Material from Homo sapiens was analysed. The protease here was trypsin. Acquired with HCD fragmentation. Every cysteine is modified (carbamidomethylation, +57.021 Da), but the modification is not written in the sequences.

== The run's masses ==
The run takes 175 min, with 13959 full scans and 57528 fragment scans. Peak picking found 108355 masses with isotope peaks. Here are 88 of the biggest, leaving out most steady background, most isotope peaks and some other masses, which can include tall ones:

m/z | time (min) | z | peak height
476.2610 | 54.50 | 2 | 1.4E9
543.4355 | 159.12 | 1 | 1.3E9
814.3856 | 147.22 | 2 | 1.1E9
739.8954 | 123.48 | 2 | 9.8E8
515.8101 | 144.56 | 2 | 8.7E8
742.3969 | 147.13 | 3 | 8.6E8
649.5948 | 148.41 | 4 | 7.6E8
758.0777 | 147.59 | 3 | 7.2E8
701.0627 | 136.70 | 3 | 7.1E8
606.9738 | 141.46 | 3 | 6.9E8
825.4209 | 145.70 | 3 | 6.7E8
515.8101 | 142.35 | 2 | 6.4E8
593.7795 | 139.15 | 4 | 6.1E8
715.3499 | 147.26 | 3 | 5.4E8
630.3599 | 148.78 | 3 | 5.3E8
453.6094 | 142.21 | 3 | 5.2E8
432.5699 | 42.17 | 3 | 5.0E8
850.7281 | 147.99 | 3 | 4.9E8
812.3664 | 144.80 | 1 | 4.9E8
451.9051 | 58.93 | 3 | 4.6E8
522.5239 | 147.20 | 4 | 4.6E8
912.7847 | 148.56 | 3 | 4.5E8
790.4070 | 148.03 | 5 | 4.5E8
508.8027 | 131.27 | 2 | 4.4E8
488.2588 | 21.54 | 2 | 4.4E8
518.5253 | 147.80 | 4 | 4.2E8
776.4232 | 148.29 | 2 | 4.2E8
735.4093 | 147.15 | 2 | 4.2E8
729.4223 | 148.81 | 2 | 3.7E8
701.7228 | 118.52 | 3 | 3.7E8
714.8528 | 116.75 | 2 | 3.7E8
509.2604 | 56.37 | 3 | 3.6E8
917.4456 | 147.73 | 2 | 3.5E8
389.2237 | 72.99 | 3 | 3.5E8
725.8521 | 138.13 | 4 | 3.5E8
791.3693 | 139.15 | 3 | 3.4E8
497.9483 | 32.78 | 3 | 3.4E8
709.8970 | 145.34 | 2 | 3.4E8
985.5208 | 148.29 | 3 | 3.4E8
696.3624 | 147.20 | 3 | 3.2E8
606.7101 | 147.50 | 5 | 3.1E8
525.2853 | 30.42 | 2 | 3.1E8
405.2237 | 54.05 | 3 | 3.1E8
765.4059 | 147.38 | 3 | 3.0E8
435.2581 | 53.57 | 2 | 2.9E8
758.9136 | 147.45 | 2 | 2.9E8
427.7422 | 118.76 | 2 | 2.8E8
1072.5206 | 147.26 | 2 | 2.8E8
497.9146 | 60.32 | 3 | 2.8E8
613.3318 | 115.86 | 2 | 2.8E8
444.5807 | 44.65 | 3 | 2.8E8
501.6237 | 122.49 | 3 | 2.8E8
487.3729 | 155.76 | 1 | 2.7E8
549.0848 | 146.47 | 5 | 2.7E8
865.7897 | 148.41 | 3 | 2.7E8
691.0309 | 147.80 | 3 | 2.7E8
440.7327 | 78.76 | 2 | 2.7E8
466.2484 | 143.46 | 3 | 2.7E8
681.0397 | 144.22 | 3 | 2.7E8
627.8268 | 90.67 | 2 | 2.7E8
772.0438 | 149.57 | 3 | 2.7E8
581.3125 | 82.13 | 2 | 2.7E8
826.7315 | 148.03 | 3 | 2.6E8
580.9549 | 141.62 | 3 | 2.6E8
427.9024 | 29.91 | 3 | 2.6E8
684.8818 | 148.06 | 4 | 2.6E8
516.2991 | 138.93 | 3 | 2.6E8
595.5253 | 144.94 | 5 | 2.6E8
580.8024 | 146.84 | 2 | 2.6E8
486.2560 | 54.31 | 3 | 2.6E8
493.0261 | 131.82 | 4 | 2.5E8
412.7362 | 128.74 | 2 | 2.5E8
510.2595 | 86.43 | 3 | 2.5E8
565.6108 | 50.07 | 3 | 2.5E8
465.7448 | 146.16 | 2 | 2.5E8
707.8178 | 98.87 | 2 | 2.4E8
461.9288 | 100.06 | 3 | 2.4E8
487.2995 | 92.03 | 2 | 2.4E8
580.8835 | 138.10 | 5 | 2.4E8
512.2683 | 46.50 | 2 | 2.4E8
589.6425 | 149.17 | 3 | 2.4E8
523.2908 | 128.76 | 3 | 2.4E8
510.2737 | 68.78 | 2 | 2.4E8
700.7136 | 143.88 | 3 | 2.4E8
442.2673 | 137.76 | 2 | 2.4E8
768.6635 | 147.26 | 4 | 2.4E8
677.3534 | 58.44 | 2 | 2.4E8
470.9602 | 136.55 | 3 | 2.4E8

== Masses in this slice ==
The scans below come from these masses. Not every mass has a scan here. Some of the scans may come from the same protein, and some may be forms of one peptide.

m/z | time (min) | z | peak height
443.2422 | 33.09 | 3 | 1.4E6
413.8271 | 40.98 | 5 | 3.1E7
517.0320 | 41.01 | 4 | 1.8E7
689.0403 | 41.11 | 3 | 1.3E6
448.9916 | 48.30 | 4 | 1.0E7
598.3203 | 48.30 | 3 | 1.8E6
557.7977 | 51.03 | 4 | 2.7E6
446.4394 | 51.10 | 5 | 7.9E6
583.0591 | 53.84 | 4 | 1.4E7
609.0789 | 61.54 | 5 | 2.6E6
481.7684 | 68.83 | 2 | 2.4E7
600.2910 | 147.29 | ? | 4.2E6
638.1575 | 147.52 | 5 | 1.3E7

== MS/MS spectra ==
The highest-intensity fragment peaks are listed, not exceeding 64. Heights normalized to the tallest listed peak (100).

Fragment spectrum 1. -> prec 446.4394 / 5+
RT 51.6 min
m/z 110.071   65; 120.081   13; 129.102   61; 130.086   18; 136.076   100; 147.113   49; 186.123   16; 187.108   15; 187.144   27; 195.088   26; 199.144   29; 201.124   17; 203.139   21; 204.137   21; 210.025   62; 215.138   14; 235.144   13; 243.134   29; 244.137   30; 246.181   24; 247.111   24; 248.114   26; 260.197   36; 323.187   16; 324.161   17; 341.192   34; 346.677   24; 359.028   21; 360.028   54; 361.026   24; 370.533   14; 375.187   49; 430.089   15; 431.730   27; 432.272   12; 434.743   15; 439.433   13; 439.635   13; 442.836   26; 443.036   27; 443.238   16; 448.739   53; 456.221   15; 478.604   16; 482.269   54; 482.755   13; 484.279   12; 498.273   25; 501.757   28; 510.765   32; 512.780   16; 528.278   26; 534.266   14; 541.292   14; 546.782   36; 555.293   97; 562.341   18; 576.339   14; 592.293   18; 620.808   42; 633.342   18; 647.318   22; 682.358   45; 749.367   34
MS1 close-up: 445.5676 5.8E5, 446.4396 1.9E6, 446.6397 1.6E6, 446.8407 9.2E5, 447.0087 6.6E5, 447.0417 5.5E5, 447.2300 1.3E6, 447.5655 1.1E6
Sequences that fit:
1. YVRDKPHVNVGTIGHVDHGK | confident, 99%
Assigned peaks:
| m/z | ion |
|---|---|
| 147.113 | y1 |
| 204.137 | y2 |
| 341.192 | y3 |
| 456.221 | y4 |
| 555.293 | y5 |
| 346.677 | y6²⁺ |
| 749.367 | y7 |
| 375.187 | y7²⁺ |
| 431.730 | y8²⁺ |
| 510.765 | y10²⁺ |
| 534.266 | b4 |
| 448.739 | b7²⁺ |
| 498.273 | b8²⁺ |
| 370.533 | b9³⁺ |
| 633.342 | b11²⁺ |
| 129.102 | y1-H2O |
| 130.086 | y1-NH3 |
| 186.123 | y2-H2O |
| 187.108 | y2-NH3 |
| 501.757 | y10-H2O²⁺ |
| 546.782 | b9-NH3²⁺ |
| 235.144 | a2 |
| 442.836 | p-H2O⁵⁺ |
| 443.036 | p-NH3⁵⁺ |
| 187.144 | internal TI-CO |
| 195.088 | internal GH |
| 215.138 | internal TI |
| 110.071 | immonium H |
| 136.076 | immonium Y |
| 443.238 | p-NH3⁵⁺ 13C |

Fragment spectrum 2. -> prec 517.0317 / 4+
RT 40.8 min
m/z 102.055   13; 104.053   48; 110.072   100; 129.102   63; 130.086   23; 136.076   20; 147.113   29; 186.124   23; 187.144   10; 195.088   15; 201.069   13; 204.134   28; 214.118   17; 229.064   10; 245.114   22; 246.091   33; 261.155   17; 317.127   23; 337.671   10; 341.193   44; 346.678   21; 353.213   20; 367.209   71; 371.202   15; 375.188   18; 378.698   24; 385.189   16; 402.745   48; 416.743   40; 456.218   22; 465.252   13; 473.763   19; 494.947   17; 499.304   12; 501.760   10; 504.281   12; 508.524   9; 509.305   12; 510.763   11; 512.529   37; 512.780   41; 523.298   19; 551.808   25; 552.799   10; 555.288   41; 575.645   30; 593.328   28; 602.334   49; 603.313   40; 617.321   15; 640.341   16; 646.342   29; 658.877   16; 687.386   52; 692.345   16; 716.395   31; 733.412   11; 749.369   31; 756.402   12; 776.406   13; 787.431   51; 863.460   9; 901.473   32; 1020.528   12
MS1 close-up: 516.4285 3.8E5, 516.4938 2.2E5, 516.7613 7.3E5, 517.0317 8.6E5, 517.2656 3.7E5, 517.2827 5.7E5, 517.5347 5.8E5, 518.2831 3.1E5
Against scan 1, this peptide measures about 163.06 Da lighter. The peaks in common include scan 1's y2, y3, y4, y5, y6²⁺, y7, y7²⁺ and y10²⁺. Moved by the same mass, divided by the ion's charge: that scan's b4 to 371.202 (b3 here), b7²⁺ to 367.209 (b6²⁺ here), b8²⁺ to 416.743 (b7²⁺ here), b11²⁺ to 551.808 (b10²⁺ here).
Sequences that fit:
1. VRDKPHVNVGTIGHVDHGK | confident, 99%
Assigned peaks:
| m/z | ion |
|---|---|
| 147.113 | y1 |
| 204.134 | y2 |
| 341.193 | y3 |
| 456.218 | y4 |
| 555.288 | y5 |
| 692.345 | y6 |
| 346.678 | y6²⁺ |
| 749.369 | y7 |
| 375.188 | y7²⁺ |
| 1020.528 | y10 |
| 510.763 | y10²⁺ |
| 617.321 | y12²⁺ |
| 371.202 | b3 |
| 499.304 | b4 |
| 733.412 | b6 |
| 367.209 | b6²⁺ |
| 416.743 | b7²⁺ |
| 473.763 | b8²⁺ |
| 523.298 | b9²⁺ |
| 551.808 | b10²⁺ |
| 602.334 | b11²⁺ |
| 658.877 | b12²⁺ |
| 687.386 | b13²⁺ |
| 504.281 | b14³⁺ |
| 575.645 | b16³⁺ |
| 640.341 | b18³⁺ |
| 129.102 | y1-H2O |
| 130.086 | y1-NH3 |
| 186.124 | y2-H2O |
| 337.671 | y6-H2O²⁺ |
| 501.760 | y10-H2O²⁺ |
| 465.252 | b8-NH3²⁺ |
| 593.328 | b11-H2O²⁺ |
| 512.529 | p-H2O⁴⁺ |
| 512.780 | p-NH3⁴⁺ |
| 195.088 | internal GH |
| 214.118 | internal VN |
| 110.072 | immonium H |

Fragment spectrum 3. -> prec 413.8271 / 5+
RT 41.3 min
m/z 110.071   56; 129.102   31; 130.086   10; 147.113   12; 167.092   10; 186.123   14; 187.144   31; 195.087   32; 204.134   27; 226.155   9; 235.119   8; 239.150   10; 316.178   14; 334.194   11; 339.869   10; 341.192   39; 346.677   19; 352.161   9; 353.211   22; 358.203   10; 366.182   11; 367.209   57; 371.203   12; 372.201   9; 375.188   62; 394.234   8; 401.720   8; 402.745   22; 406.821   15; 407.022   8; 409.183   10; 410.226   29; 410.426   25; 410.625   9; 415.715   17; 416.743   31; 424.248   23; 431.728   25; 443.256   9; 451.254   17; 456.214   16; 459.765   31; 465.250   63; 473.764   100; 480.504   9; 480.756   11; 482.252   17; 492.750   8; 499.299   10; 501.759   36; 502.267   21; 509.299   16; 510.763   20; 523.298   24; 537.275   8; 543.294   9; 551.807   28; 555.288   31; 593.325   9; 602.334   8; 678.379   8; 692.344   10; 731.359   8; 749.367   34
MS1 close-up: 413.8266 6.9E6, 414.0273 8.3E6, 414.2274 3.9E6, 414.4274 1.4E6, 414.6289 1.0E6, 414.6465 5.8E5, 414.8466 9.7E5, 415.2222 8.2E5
The same neutral mass as scan 2, at another charge. Shared peaks include that scan's y3, y4, y5, y6, y6²⁺, y7, y7²⁺ and y10²⁺.
Sequences that fit:
1. VRDKPHVNVGTIGHVDHGK | confident, 99%
Assigned peaks:
| m/z | ion |
|---|---|
| 147.113 | y1 |
| 204.134 | y2 |
| 341.192 | y3 |
| 456.214 | y4 |
| 555.288 | y5 |
| 692.344 | y6 |
| 346.677 | y6²⁺ |
| 749.367 | y7 |
| 375.188 | y7²⁺ |
| 431.728 | y8²⁺ |
| 482.252 | y9²⁺ |
| 510.763 | y10²⁺ |
| 371.203 | b3 |
| 499.299 | b4 |
| 367.209 | b6²⁺ |
| 416.743 | b7²⁺ |
| 473.764 | b8²⁺ |
| 316.178 | b8³⁺ |
| 523.298 | b9²⁺ |
| 551.807 | b10²⁺ |
| 602.334 | b11²⁺ |
| 129.102 | y1-H2O |
| 130.086 | y1-NH3 |
| 186.123 | y2-H2O |
| 537.275 | y5-H2O |
| 731.359 | y7-H2O |
| 366.182 | y7-H2O²⁺ |
| 501.759 | y10-H2O²⁺ |
| 239.150 | b2-NH3 |
| 358.203 | b6-H2O²⁺ |
| 465.250 | b8-NH3²⁺ |
| 543.294 | b10-NH3²⁺ |
| 593.325 | b11-H2O²⁺ |
| 678.379 | b13-H2O²⁺ |
| 410.226 | p-H2O⁵⁺ |
| 167.092 | internal GH-CO |
| 195.087 | internal GH |
| 226.155 | internal KP |
| 235.119 | internal PH |
| 352.161 | internal HVD |
| 409.183 | internal GHVD |
| 110.071 | immonium H |
| 410.426 | p-H2O⁵⁺ 13C |
| 410.625 | p-H2O⁵⁺ 13C2 |

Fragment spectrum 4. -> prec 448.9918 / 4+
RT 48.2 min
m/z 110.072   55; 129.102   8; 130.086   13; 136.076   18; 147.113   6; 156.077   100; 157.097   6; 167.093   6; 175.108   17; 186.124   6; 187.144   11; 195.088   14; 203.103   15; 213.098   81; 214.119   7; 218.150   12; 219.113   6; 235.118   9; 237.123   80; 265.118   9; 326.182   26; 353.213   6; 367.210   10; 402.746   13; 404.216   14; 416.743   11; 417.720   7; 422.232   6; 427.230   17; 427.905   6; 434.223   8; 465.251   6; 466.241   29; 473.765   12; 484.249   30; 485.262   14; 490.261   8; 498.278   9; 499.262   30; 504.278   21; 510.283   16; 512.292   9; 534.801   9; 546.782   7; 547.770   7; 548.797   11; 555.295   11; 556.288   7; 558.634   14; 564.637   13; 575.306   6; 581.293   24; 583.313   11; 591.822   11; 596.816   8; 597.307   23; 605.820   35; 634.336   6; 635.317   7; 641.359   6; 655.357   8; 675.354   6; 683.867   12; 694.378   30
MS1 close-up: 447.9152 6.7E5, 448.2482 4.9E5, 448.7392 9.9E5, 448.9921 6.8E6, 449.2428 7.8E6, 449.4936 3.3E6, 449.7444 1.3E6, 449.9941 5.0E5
Sequences that fit:
1. TYVRDKPHVNVGTIGH | confident, 99%
Assigned peaks:
| m/z | ion |
|---|---|
| 156.077 | y1 |
| 213.098 | y2 |
| 326.182 | y3 |
| 427.230 | y4 |
| 214.119 | y4²⁺ |
| 484.249 | y5 |
| 510.283 | y14³⁺ |
| 564.637 | y15³⁺ |
| 265.118 | b2 |
| 635.317 | b5 |
| 499.262 | b8²⁺ |
| 548.797 | b9²⁺ |
| 605.820 | b10²⁺ |
| 404.216 | b10³⁺ |
| 655.357 | b11²⁺ |
| 683.867 | b12²⁺ |
| 195.088 | y2-H2O |
| 466.241 | y5-H2O |
| 490.261 | b8-H2O²⁺ |
| 596.816 | b10-H2O²⁺ |
| 597.307 | b10-NH3²⁺ |
| 675.354 | b12-NH3²⁺ |
| 237.123 | a2 |
| 129.102 | internal VG-CO |
| 157.097 | internal VG |
| 235.118 | internal PH |
| 110.072 | immonium H |
| 136.076 | immonium Y |

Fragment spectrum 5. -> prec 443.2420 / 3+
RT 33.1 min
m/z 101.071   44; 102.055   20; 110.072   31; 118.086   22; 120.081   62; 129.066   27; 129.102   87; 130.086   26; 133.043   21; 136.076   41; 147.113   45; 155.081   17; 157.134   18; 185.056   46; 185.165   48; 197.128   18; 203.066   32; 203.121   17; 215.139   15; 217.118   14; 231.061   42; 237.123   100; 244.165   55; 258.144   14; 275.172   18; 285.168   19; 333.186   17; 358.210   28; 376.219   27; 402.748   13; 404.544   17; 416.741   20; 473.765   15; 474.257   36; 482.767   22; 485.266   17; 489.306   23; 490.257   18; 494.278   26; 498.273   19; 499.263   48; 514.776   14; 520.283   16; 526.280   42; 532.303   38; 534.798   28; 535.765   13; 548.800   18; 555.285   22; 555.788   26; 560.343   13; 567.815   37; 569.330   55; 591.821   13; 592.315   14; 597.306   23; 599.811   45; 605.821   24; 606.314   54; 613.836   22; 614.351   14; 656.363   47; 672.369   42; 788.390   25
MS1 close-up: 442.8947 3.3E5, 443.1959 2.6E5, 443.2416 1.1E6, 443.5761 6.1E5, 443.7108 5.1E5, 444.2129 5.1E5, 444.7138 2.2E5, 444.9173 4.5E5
Against scan 4, this peptide measures about 465.23 Da lighter. Shared peaks include scan 4's b8²⁺, b9²⁺ and b10²⁺.
Sequences that fit:
1. TYVRDKPHVNV | confident, 99%
Assigned peaks:
| m/z | ion |
|---|---|
| 118.086 | y1 |
| 482.767 | y8²⁺ |
| 532.303 | y9²⁺ |
| 613.836 | y10²⁺ |
| 520.283 | b4 |
| 499.263 | b8²⁺ |
| 548.800 | b9²⁺ |
| 605.821 | b10²⁺ |
| 473.765 | y8-H2O²⁺ |
| 474.257 | y8-NH3²⁺ |
| 490.257 | b8-H2O²⁺ |
| 597.306 | b10-NH3²⁺ |
| 237.123 | a2 |
| 110.072 | immonium H |
| 136.076 | immonium Y |

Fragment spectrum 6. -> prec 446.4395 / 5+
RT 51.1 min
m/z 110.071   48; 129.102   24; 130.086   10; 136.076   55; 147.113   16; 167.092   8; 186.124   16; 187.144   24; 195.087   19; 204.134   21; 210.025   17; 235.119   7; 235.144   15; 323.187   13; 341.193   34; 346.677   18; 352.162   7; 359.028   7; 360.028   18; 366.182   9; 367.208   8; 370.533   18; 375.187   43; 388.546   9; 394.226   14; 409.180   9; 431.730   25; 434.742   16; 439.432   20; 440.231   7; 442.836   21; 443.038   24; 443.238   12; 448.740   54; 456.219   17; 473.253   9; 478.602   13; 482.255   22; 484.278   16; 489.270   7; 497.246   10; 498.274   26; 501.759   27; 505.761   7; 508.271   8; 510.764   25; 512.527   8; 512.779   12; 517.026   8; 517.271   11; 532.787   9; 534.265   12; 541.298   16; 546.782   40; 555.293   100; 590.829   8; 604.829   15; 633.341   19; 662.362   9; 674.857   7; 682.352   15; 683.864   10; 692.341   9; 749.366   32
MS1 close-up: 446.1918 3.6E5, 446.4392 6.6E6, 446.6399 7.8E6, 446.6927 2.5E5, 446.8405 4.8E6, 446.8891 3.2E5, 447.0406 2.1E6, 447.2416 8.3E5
The same precursor as scan 1. Recurring here: that scan's y3, y4, y5, y6²⁺, y7, y7²⁺, y8²⁺ and y10²⁺.
Sequences that fit:
1. YVRDKPHVNVGTIGHVDHGK | confident, 99%
Assigned peaks:
| m/z | ion |
|---|---|
| 147.113 | y1 |
| 204.134 | y2 |
| 341.193 | y3 |
| 456.219 | y4 |
| 555.293 | y5 |
| 692.341 | y6 |
| 346.677 | y6²⁺ |
| 749.366 | y7 |
| 375.187 | y7²⁺ |
| 431.730 | y8²⁺ |
| 482.255 | y9²⁺ |
| 510.764 | y10²⁺ |
| 534.265 | b4 |
| 662.362 | b5 |
| 448.740 | b7²⁺ |
| 498.274 | b8²⁺ |
| 370.533 | b9³⁺ |
| 604.829 | b10²⁺ |
| 633.341 | b11²⁺ |
| 683.864 | b12²⁺ |
| 129.102 | y1-H2O |
| 130.086 | y1-NH3 |
| 186.124 | y2-H2O |
| 366.182 | y7-H2O²⁺ |
| 473.253 | y9-H2O²⁺ |
| 501.759 | y10-H2O²⁺ |
| 440.231 | b7-NH3²⁺ |
| 489.270 | b8-H2O²⁺ |
| 546.782 | b9-NH3²⁺ |
| 674.857 | b12-H2O²⁺ |
| 235.144 | a2 |
| 442.836 | p-H2O⁵⁺ |
| 443.038 | p-NH3⁵⁺ |
| 167.092 | internal GH-CO |
| 195.087 | internal GH |
| 235.119 | internal PH |
| 352.162 | internal HVD |
| 409.180 | internal GHVD |
| 110.071 | immonium H |
| 136.076 | immonium Y |
| 443.238 | p-NH3⁵⁺ 13C |

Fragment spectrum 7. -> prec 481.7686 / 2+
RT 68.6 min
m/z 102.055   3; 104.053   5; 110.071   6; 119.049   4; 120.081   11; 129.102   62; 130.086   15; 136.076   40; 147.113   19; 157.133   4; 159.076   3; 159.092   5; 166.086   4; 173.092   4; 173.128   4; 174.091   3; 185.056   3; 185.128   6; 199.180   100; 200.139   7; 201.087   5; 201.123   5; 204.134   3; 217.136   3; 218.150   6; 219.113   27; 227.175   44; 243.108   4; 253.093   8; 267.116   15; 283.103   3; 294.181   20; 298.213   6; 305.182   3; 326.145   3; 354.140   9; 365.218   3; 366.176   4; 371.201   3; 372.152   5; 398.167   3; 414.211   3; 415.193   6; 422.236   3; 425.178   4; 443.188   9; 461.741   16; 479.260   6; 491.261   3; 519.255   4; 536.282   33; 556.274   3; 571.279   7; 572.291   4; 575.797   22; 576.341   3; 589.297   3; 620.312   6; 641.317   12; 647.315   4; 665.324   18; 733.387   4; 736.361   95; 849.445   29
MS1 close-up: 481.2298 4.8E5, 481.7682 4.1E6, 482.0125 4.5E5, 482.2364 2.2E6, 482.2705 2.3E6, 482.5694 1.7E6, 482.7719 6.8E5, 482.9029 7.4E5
Sequences that fit:
1. ILAEGGGAKF | confident, 99%
Assigned peaks:
| m/z | ion |
|---|---|
| 166.086 | y1 |
| 294.181 | y2 |
| 365.218 | y3 |
| 422.236 | y4 |
| 479.260 | y5 |
| 536.282 | y6 |
| 665.324 | y7 |
| 736.361 | y8 |
| 849.445 | y9 |
| 227.175 | b2 |
| 298.213 | b3 |
| 519.255 | y6-NH3 |
| 647.315 | y7-H2O |
| 199.180 | a2 |
| 157.133 | internal LA-CO |
| 173.092 | internal AE-CO |
| 185.128 | internal LA |
| 200.139 | internal AK |
| 201.087 | internal AE |
| 243.108 | internal GGGA |
| 102.055 | immonium E |
| 120.081 | immonium F |

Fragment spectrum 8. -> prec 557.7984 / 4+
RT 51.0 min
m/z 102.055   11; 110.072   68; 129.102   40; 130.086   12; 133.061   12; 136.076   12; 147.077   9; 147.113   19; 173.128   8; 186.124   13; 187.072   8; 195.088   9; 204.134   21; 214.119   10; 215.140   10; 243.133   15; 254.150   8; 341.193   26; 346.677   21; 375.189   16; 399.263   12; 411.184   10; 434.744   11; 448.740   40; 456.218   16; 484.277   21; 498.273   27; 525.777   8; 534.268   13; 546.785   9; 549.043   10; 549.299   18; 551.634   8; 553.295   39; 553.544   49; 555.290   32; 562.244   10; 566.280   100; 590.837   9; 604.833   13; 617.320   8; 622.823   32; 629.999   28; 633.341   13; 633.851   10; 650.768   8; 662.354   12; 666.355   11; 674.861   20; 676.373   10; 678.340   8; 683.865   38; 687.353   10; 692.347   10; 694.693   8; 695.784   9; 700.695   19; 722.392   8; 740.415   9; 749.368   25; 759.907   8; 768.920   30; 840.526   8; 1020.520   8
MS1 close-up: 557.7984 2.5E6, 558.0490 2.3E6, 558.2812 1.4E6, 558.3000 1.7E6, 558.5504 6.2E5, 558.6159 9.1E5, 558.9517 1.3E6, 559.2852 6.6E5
Same neutral mass as scan 6, in a different charge state and at about the same time. Shared peaks include that scan's y2, y3, y4, y5, y6, y6²⁺, y7 and y7²⁺.
Sequences that fit:
1. YVRDKPHVNVGTIGHVDHGK | confident, 99%
Assigned peaks:
| m/z | ion |
|---|---|
| 147.113 | y1 |
| 204.134 | y2 |
| 341.193 | y3 |
| 456.218 | y4 |
| 555.290 | y5 |
| 692.347 | y6 |
| 346.677 | y6²⁺ |
| 749.368 | y7 |
| 375.189 | y7²⁺ |
| 1020.520 | y10 |
| 617.320 | y12²⁺ |
| 534.268 | b4 |
| 448.740 | b7²⁺ |
| 498.273 | b8²⁺ |
| 604.833 | b10²⁺ |
| 633.341 | b11²⁺ |
| 683.865 | b12²⁺ |
| 768.920 | b14²⁺ |
| 629.999 | b17³⁺ |
| 694.693 | b19³⁺ |
| 129.102 | y1-H2O |
| 130.086 | y1-NH3 |
| 186.124 | y2-H2O |
| 546.785 | b9-NH3²⁺ |
| 674.861 | b12-H2O²⁺ |
| 759.907 | b14-H2O²⁺ |
| 553.295 | p-H2O⁴⁺ |
| 553.544 | p-NH3⁴⁺ |
| 195.088 | internal GH |
| 214.119 | internal VN |
| 215.140 | internal TI |
| 110.072 | immonium H |
| 136.076 | immonium Y |

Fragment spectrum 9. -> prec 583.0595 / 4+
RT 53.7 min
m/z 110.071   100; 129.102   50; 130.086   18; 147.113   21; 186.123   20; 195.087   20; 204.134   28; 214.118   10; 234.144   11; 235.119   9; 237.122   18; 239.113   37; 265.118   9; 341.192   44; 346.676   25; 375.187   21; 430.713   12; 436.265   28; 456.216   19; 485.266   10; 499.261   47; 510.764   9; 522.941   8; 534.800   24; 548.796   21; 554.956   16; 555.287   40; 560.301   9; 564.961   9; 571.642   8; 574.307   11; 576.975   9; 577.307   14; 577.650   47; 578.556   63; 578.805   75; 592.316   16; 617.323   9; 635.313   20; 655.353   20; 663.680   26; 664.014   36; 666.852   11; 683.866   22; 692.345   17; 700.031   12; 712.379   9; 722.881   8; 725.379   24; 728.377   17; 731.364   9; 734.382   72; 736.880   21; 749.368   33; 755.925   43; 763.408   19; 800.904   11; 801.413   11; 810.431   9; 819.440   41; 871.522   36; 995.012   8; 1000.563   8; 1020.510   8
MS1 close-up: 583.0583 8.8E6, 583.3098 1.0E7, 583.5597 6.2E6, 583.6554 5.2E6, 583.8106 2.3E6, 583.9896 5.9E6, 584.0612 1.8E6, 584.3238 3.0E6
Compared with scan 8, this peptide measures about 101.04 Da heavier. Recurring here: that scan's y3, y4, y5, y6, y6²⁺, y7, y7²⁺ and y12²⁺. Shifted by that mass, divided by the ion's charge: scan 8's b4 to 635.313 (b5 here), b7²⁺ to 499.261 (b8²⁺ here), b8²⁺ to 548.796 (b9²⁺ here), b10²⁺ to 655.353 (b11²⁺ here), b11²⁺ to 683.866 (b12²⁺ here).
Sequences that fit:
1. TYVRDKPHVNVGTIGHVDHGK | confident, 99%
Assigned peaks:
| m/z | ion |
|---|---|
| 147.113 | y1 |
| 204.134 | y2 |
| 341.192 | y3 |
| 456.216 | y4 |
| 555.287 | y5 |
| 692.345 | y6 |
| 346.676 | y6²⁺ |
| 749.368 | y7 |
| 375.187 | y7²⁺ |
| 510.764 | y10²⁺ |
| 560.301 | y11²⁺ |
| 617.323 | y12²⁺ |
| 666.852 | y13²⁺ |
| 522.941 | y15³⁺ |
| 265.118 | b2 |
| 635.313 | b5 |
| 763.408 | b6 |
| 499.261 | b8²⁺ |
| 548.796 | b9²⁺ |
| 655.353 | b11²⁺ |
| 683.866 | b12²⁺ |
| 734.382 | b13²⁺ |
| 819.440 | b15²⁺ |
| 592.316 | b16³⁺ |
| 995.012 | b18²⁺ |
| 663.680 | b18³⁺ |
| 728.377 | b20³⁺ |
| 129.102 | y1-H2O |
| 130.086 | y1-NH3 |
| 186.123 | y2-H2O |
| 725.379 | b13-H2O²⁺ |
| 810.431 | b15-H2O²⁺ |
| 237.122 | a2 |
| 578.556 | p-H2O⁴⁺ |
| 578.805 | p-NH3⁴⁺ |
| 195.087 | internal GH |
| 214.118 | internal VN |
| 235.119 | internal PH |
| 110.071 | immonium H |
| 664.014 | b18³⁺ 13C |

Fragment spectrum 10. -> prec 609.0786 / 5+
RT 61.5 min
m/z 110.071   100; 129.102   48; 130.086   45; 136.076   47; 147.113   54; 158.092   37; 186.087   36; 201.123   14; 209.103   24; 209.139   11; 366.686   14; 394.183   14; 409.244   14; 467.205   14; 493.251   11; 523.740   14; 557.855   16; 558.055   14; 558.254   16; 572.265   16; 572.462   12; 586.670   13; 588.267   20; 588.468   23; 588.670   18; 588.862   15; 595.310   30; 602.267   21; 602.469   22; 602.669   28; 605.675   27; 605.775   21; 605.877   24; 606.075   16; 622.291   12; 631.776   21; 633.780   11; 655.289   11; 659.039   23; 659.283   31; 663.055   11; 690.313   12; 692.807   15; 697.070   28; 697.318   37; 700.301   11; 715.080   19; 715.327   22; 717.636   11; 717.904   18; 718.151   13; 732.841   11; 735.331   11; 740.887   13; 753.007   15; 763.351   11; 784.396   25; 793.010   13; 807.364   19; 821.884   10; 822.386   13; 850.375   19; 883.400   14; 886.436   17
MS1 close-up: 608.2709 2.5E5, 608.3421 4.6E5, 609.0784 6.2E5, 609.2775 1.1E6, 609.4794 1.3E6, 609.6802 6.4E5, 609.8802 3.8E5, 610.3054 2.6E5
Sequences that fit:
1. NAAHVEYSTAARHYAHTDCPGHADYVK | confident, 99%
Assigned peaks:
| m/z | ion |
|---|---|
| 147.113 | y1 |
| 409.244 | y3 |
| 595.310 | y5 |
| 366.686 | y6²⁺ |
| 886.436 | y8 |
| 523.740 | y9²⁺ |
| 631.776 | y11²⁺ |
| 700.301 | y12²⁺ |
| 467.205 | y12³⁺ |
| 690.313 | y18³⁺ |
| 753.007 | y20³⁺ |
| 807.364 | y21³⁺ |
| 850.375 | y22³⁺ |
| 883.400 | y23³⁺ |
| 557.855 | y24⁵⁺ |
| 186.087 | b2 |
| 394.183 | b4 |
| 493.251 | b5 |
| 622.291 | b6 |
| 558.254 | b11²⁺ |
| 821.884 | b15²⁺ |
| 129.102 | y1-H2O |
| 130.086 | y1-NH3 |
| 715.327 | y6-NH3 |
| 158.092 | a2 |
| 605.675 | p-NH3⁵⁺ |
| 209.103 | internal AH |
| 110.071 | immonium H |
| 136.076 | immonium Y |
| 558.055 | y24⁵⁺ 13C |
| 605.877 | p-NH3⁵⁺ 13C |
| 606.075 | p-NH3⁵⁺ 13C2 |
| 822.386 | b15²⁺ 13C |

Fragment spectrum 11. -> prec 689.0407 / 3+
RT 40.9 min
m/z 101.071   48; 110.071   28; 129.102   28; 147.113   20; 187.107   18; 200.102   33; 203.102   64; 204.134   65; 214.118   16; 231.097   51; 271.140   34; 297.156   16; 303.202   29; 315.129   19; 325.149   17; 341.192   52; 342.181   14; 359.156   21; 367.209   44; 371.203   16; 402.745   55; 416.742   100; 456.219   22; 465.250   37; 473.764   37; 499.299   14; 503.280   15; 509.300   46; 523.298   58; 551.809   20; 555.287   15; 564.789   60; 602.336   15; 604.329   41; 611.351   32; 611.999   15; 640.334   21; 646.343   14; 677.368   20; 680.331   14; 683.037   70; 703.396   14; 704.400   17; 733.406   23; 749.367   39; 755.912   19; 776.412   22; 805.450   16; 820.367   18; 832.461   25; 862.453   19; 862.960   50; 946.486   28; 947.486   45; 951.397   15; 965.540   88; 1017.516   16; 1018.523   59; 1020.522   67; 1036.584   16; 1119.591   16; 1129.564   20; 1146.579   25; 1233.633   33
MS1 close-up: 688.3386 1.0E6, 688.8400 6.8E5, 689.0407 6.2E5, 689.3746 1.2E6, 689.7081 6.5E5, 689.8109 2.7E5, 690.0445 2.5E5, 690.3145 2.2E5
The same neutral mass as scan 3, at another charge and at about the same time. Recurring here: that scan's b10²⁺, b11²⁺, y1, y2, y3, y4, y5 and y7.
Sequences that fit:
1. VRDKPHVNVGTIGHVDHGK | confident, 99%
Assigned peaks:
| m/z | ion |
|---|---|
| 147.113 | y1 |
| 204.134 | y2 |
| 341.192 | y3 |
| 456.219 | y4 |
| 555.287 | y5 |
| 749.367 | y7 |
| 862.453 | y8 |
| 1020.522 | y10 |
| 1119.591 | y11 |
| 1233.633 | y12 |
| 371.203 | b3 |
| 499.299 | b4 |
| 733.406 | b6 |
| 367.209 | b6²⁺ |
| 416.742 | b7²⁺ |
| 473.764 | b8²⁺ |
| 523.298 | b9²⁺ |
| 551.809 | b10²⁺ |
| 602.336 | b11²⁺ |
| 755.912 | b14²⁺ |
| 805.450 | b15²⁺ |
| 862.960 | b16²⁺ |
| 129.102 | y1-H2O |
| 187.107 | y2-NH3 |
| 465.250 | b8-NH3²⁺ |
| 683.037 | p-H2O³⁺ |
| 214.118 | internal VN |
| 271.140 | internal NVG |
| 110.071 | immonium H |

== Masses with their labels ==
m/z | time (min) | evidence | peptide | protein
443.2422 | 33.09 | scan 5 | TYVRDKPHVNV | TUFM
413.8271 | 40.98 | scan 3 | VRDKPHVNVGTIGHVDHGK | TUFM
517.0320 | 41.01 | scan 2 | VRDKPHVNVGTIGHVDHGK | TUFM
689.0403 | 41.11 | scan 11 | VRDKPHVNVGTIGHVDHGK | TUFM
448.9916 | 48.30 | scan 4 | TYVRDKPHVNVGTIGH | TUFM
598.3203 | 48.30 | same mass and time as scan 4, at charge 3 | TYVRDKPHVNVGTIGH | TUFM
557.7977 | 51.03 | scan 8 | YVRDKPHVNVGTIGHVDHGK | TUFM
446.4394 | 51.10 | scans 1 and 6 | YVRDKPHVNVGTIGHVDHGK | TUFM
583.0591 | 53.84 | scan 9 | TYVRDKPHVNVGTIGHVDHGK | TUFM
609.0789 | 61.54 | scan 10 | NAAHVEYSTAARHYAHTDCPGHADYVK | TUFM
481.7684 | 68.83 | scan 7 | ILAEGGGAKF | TUFM
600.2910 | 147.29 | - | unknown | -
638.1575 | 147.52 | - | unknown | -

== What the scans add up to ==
- Scans 1, 2, 3, 4, 5, 6, 7, 8, 9, 10 and 11: 7 peptides of Elongation factor Tu, mitochondrial (TUFM, P49411). These scans cover residues 53-73, 83-92 and 112-138 of its 455 residues.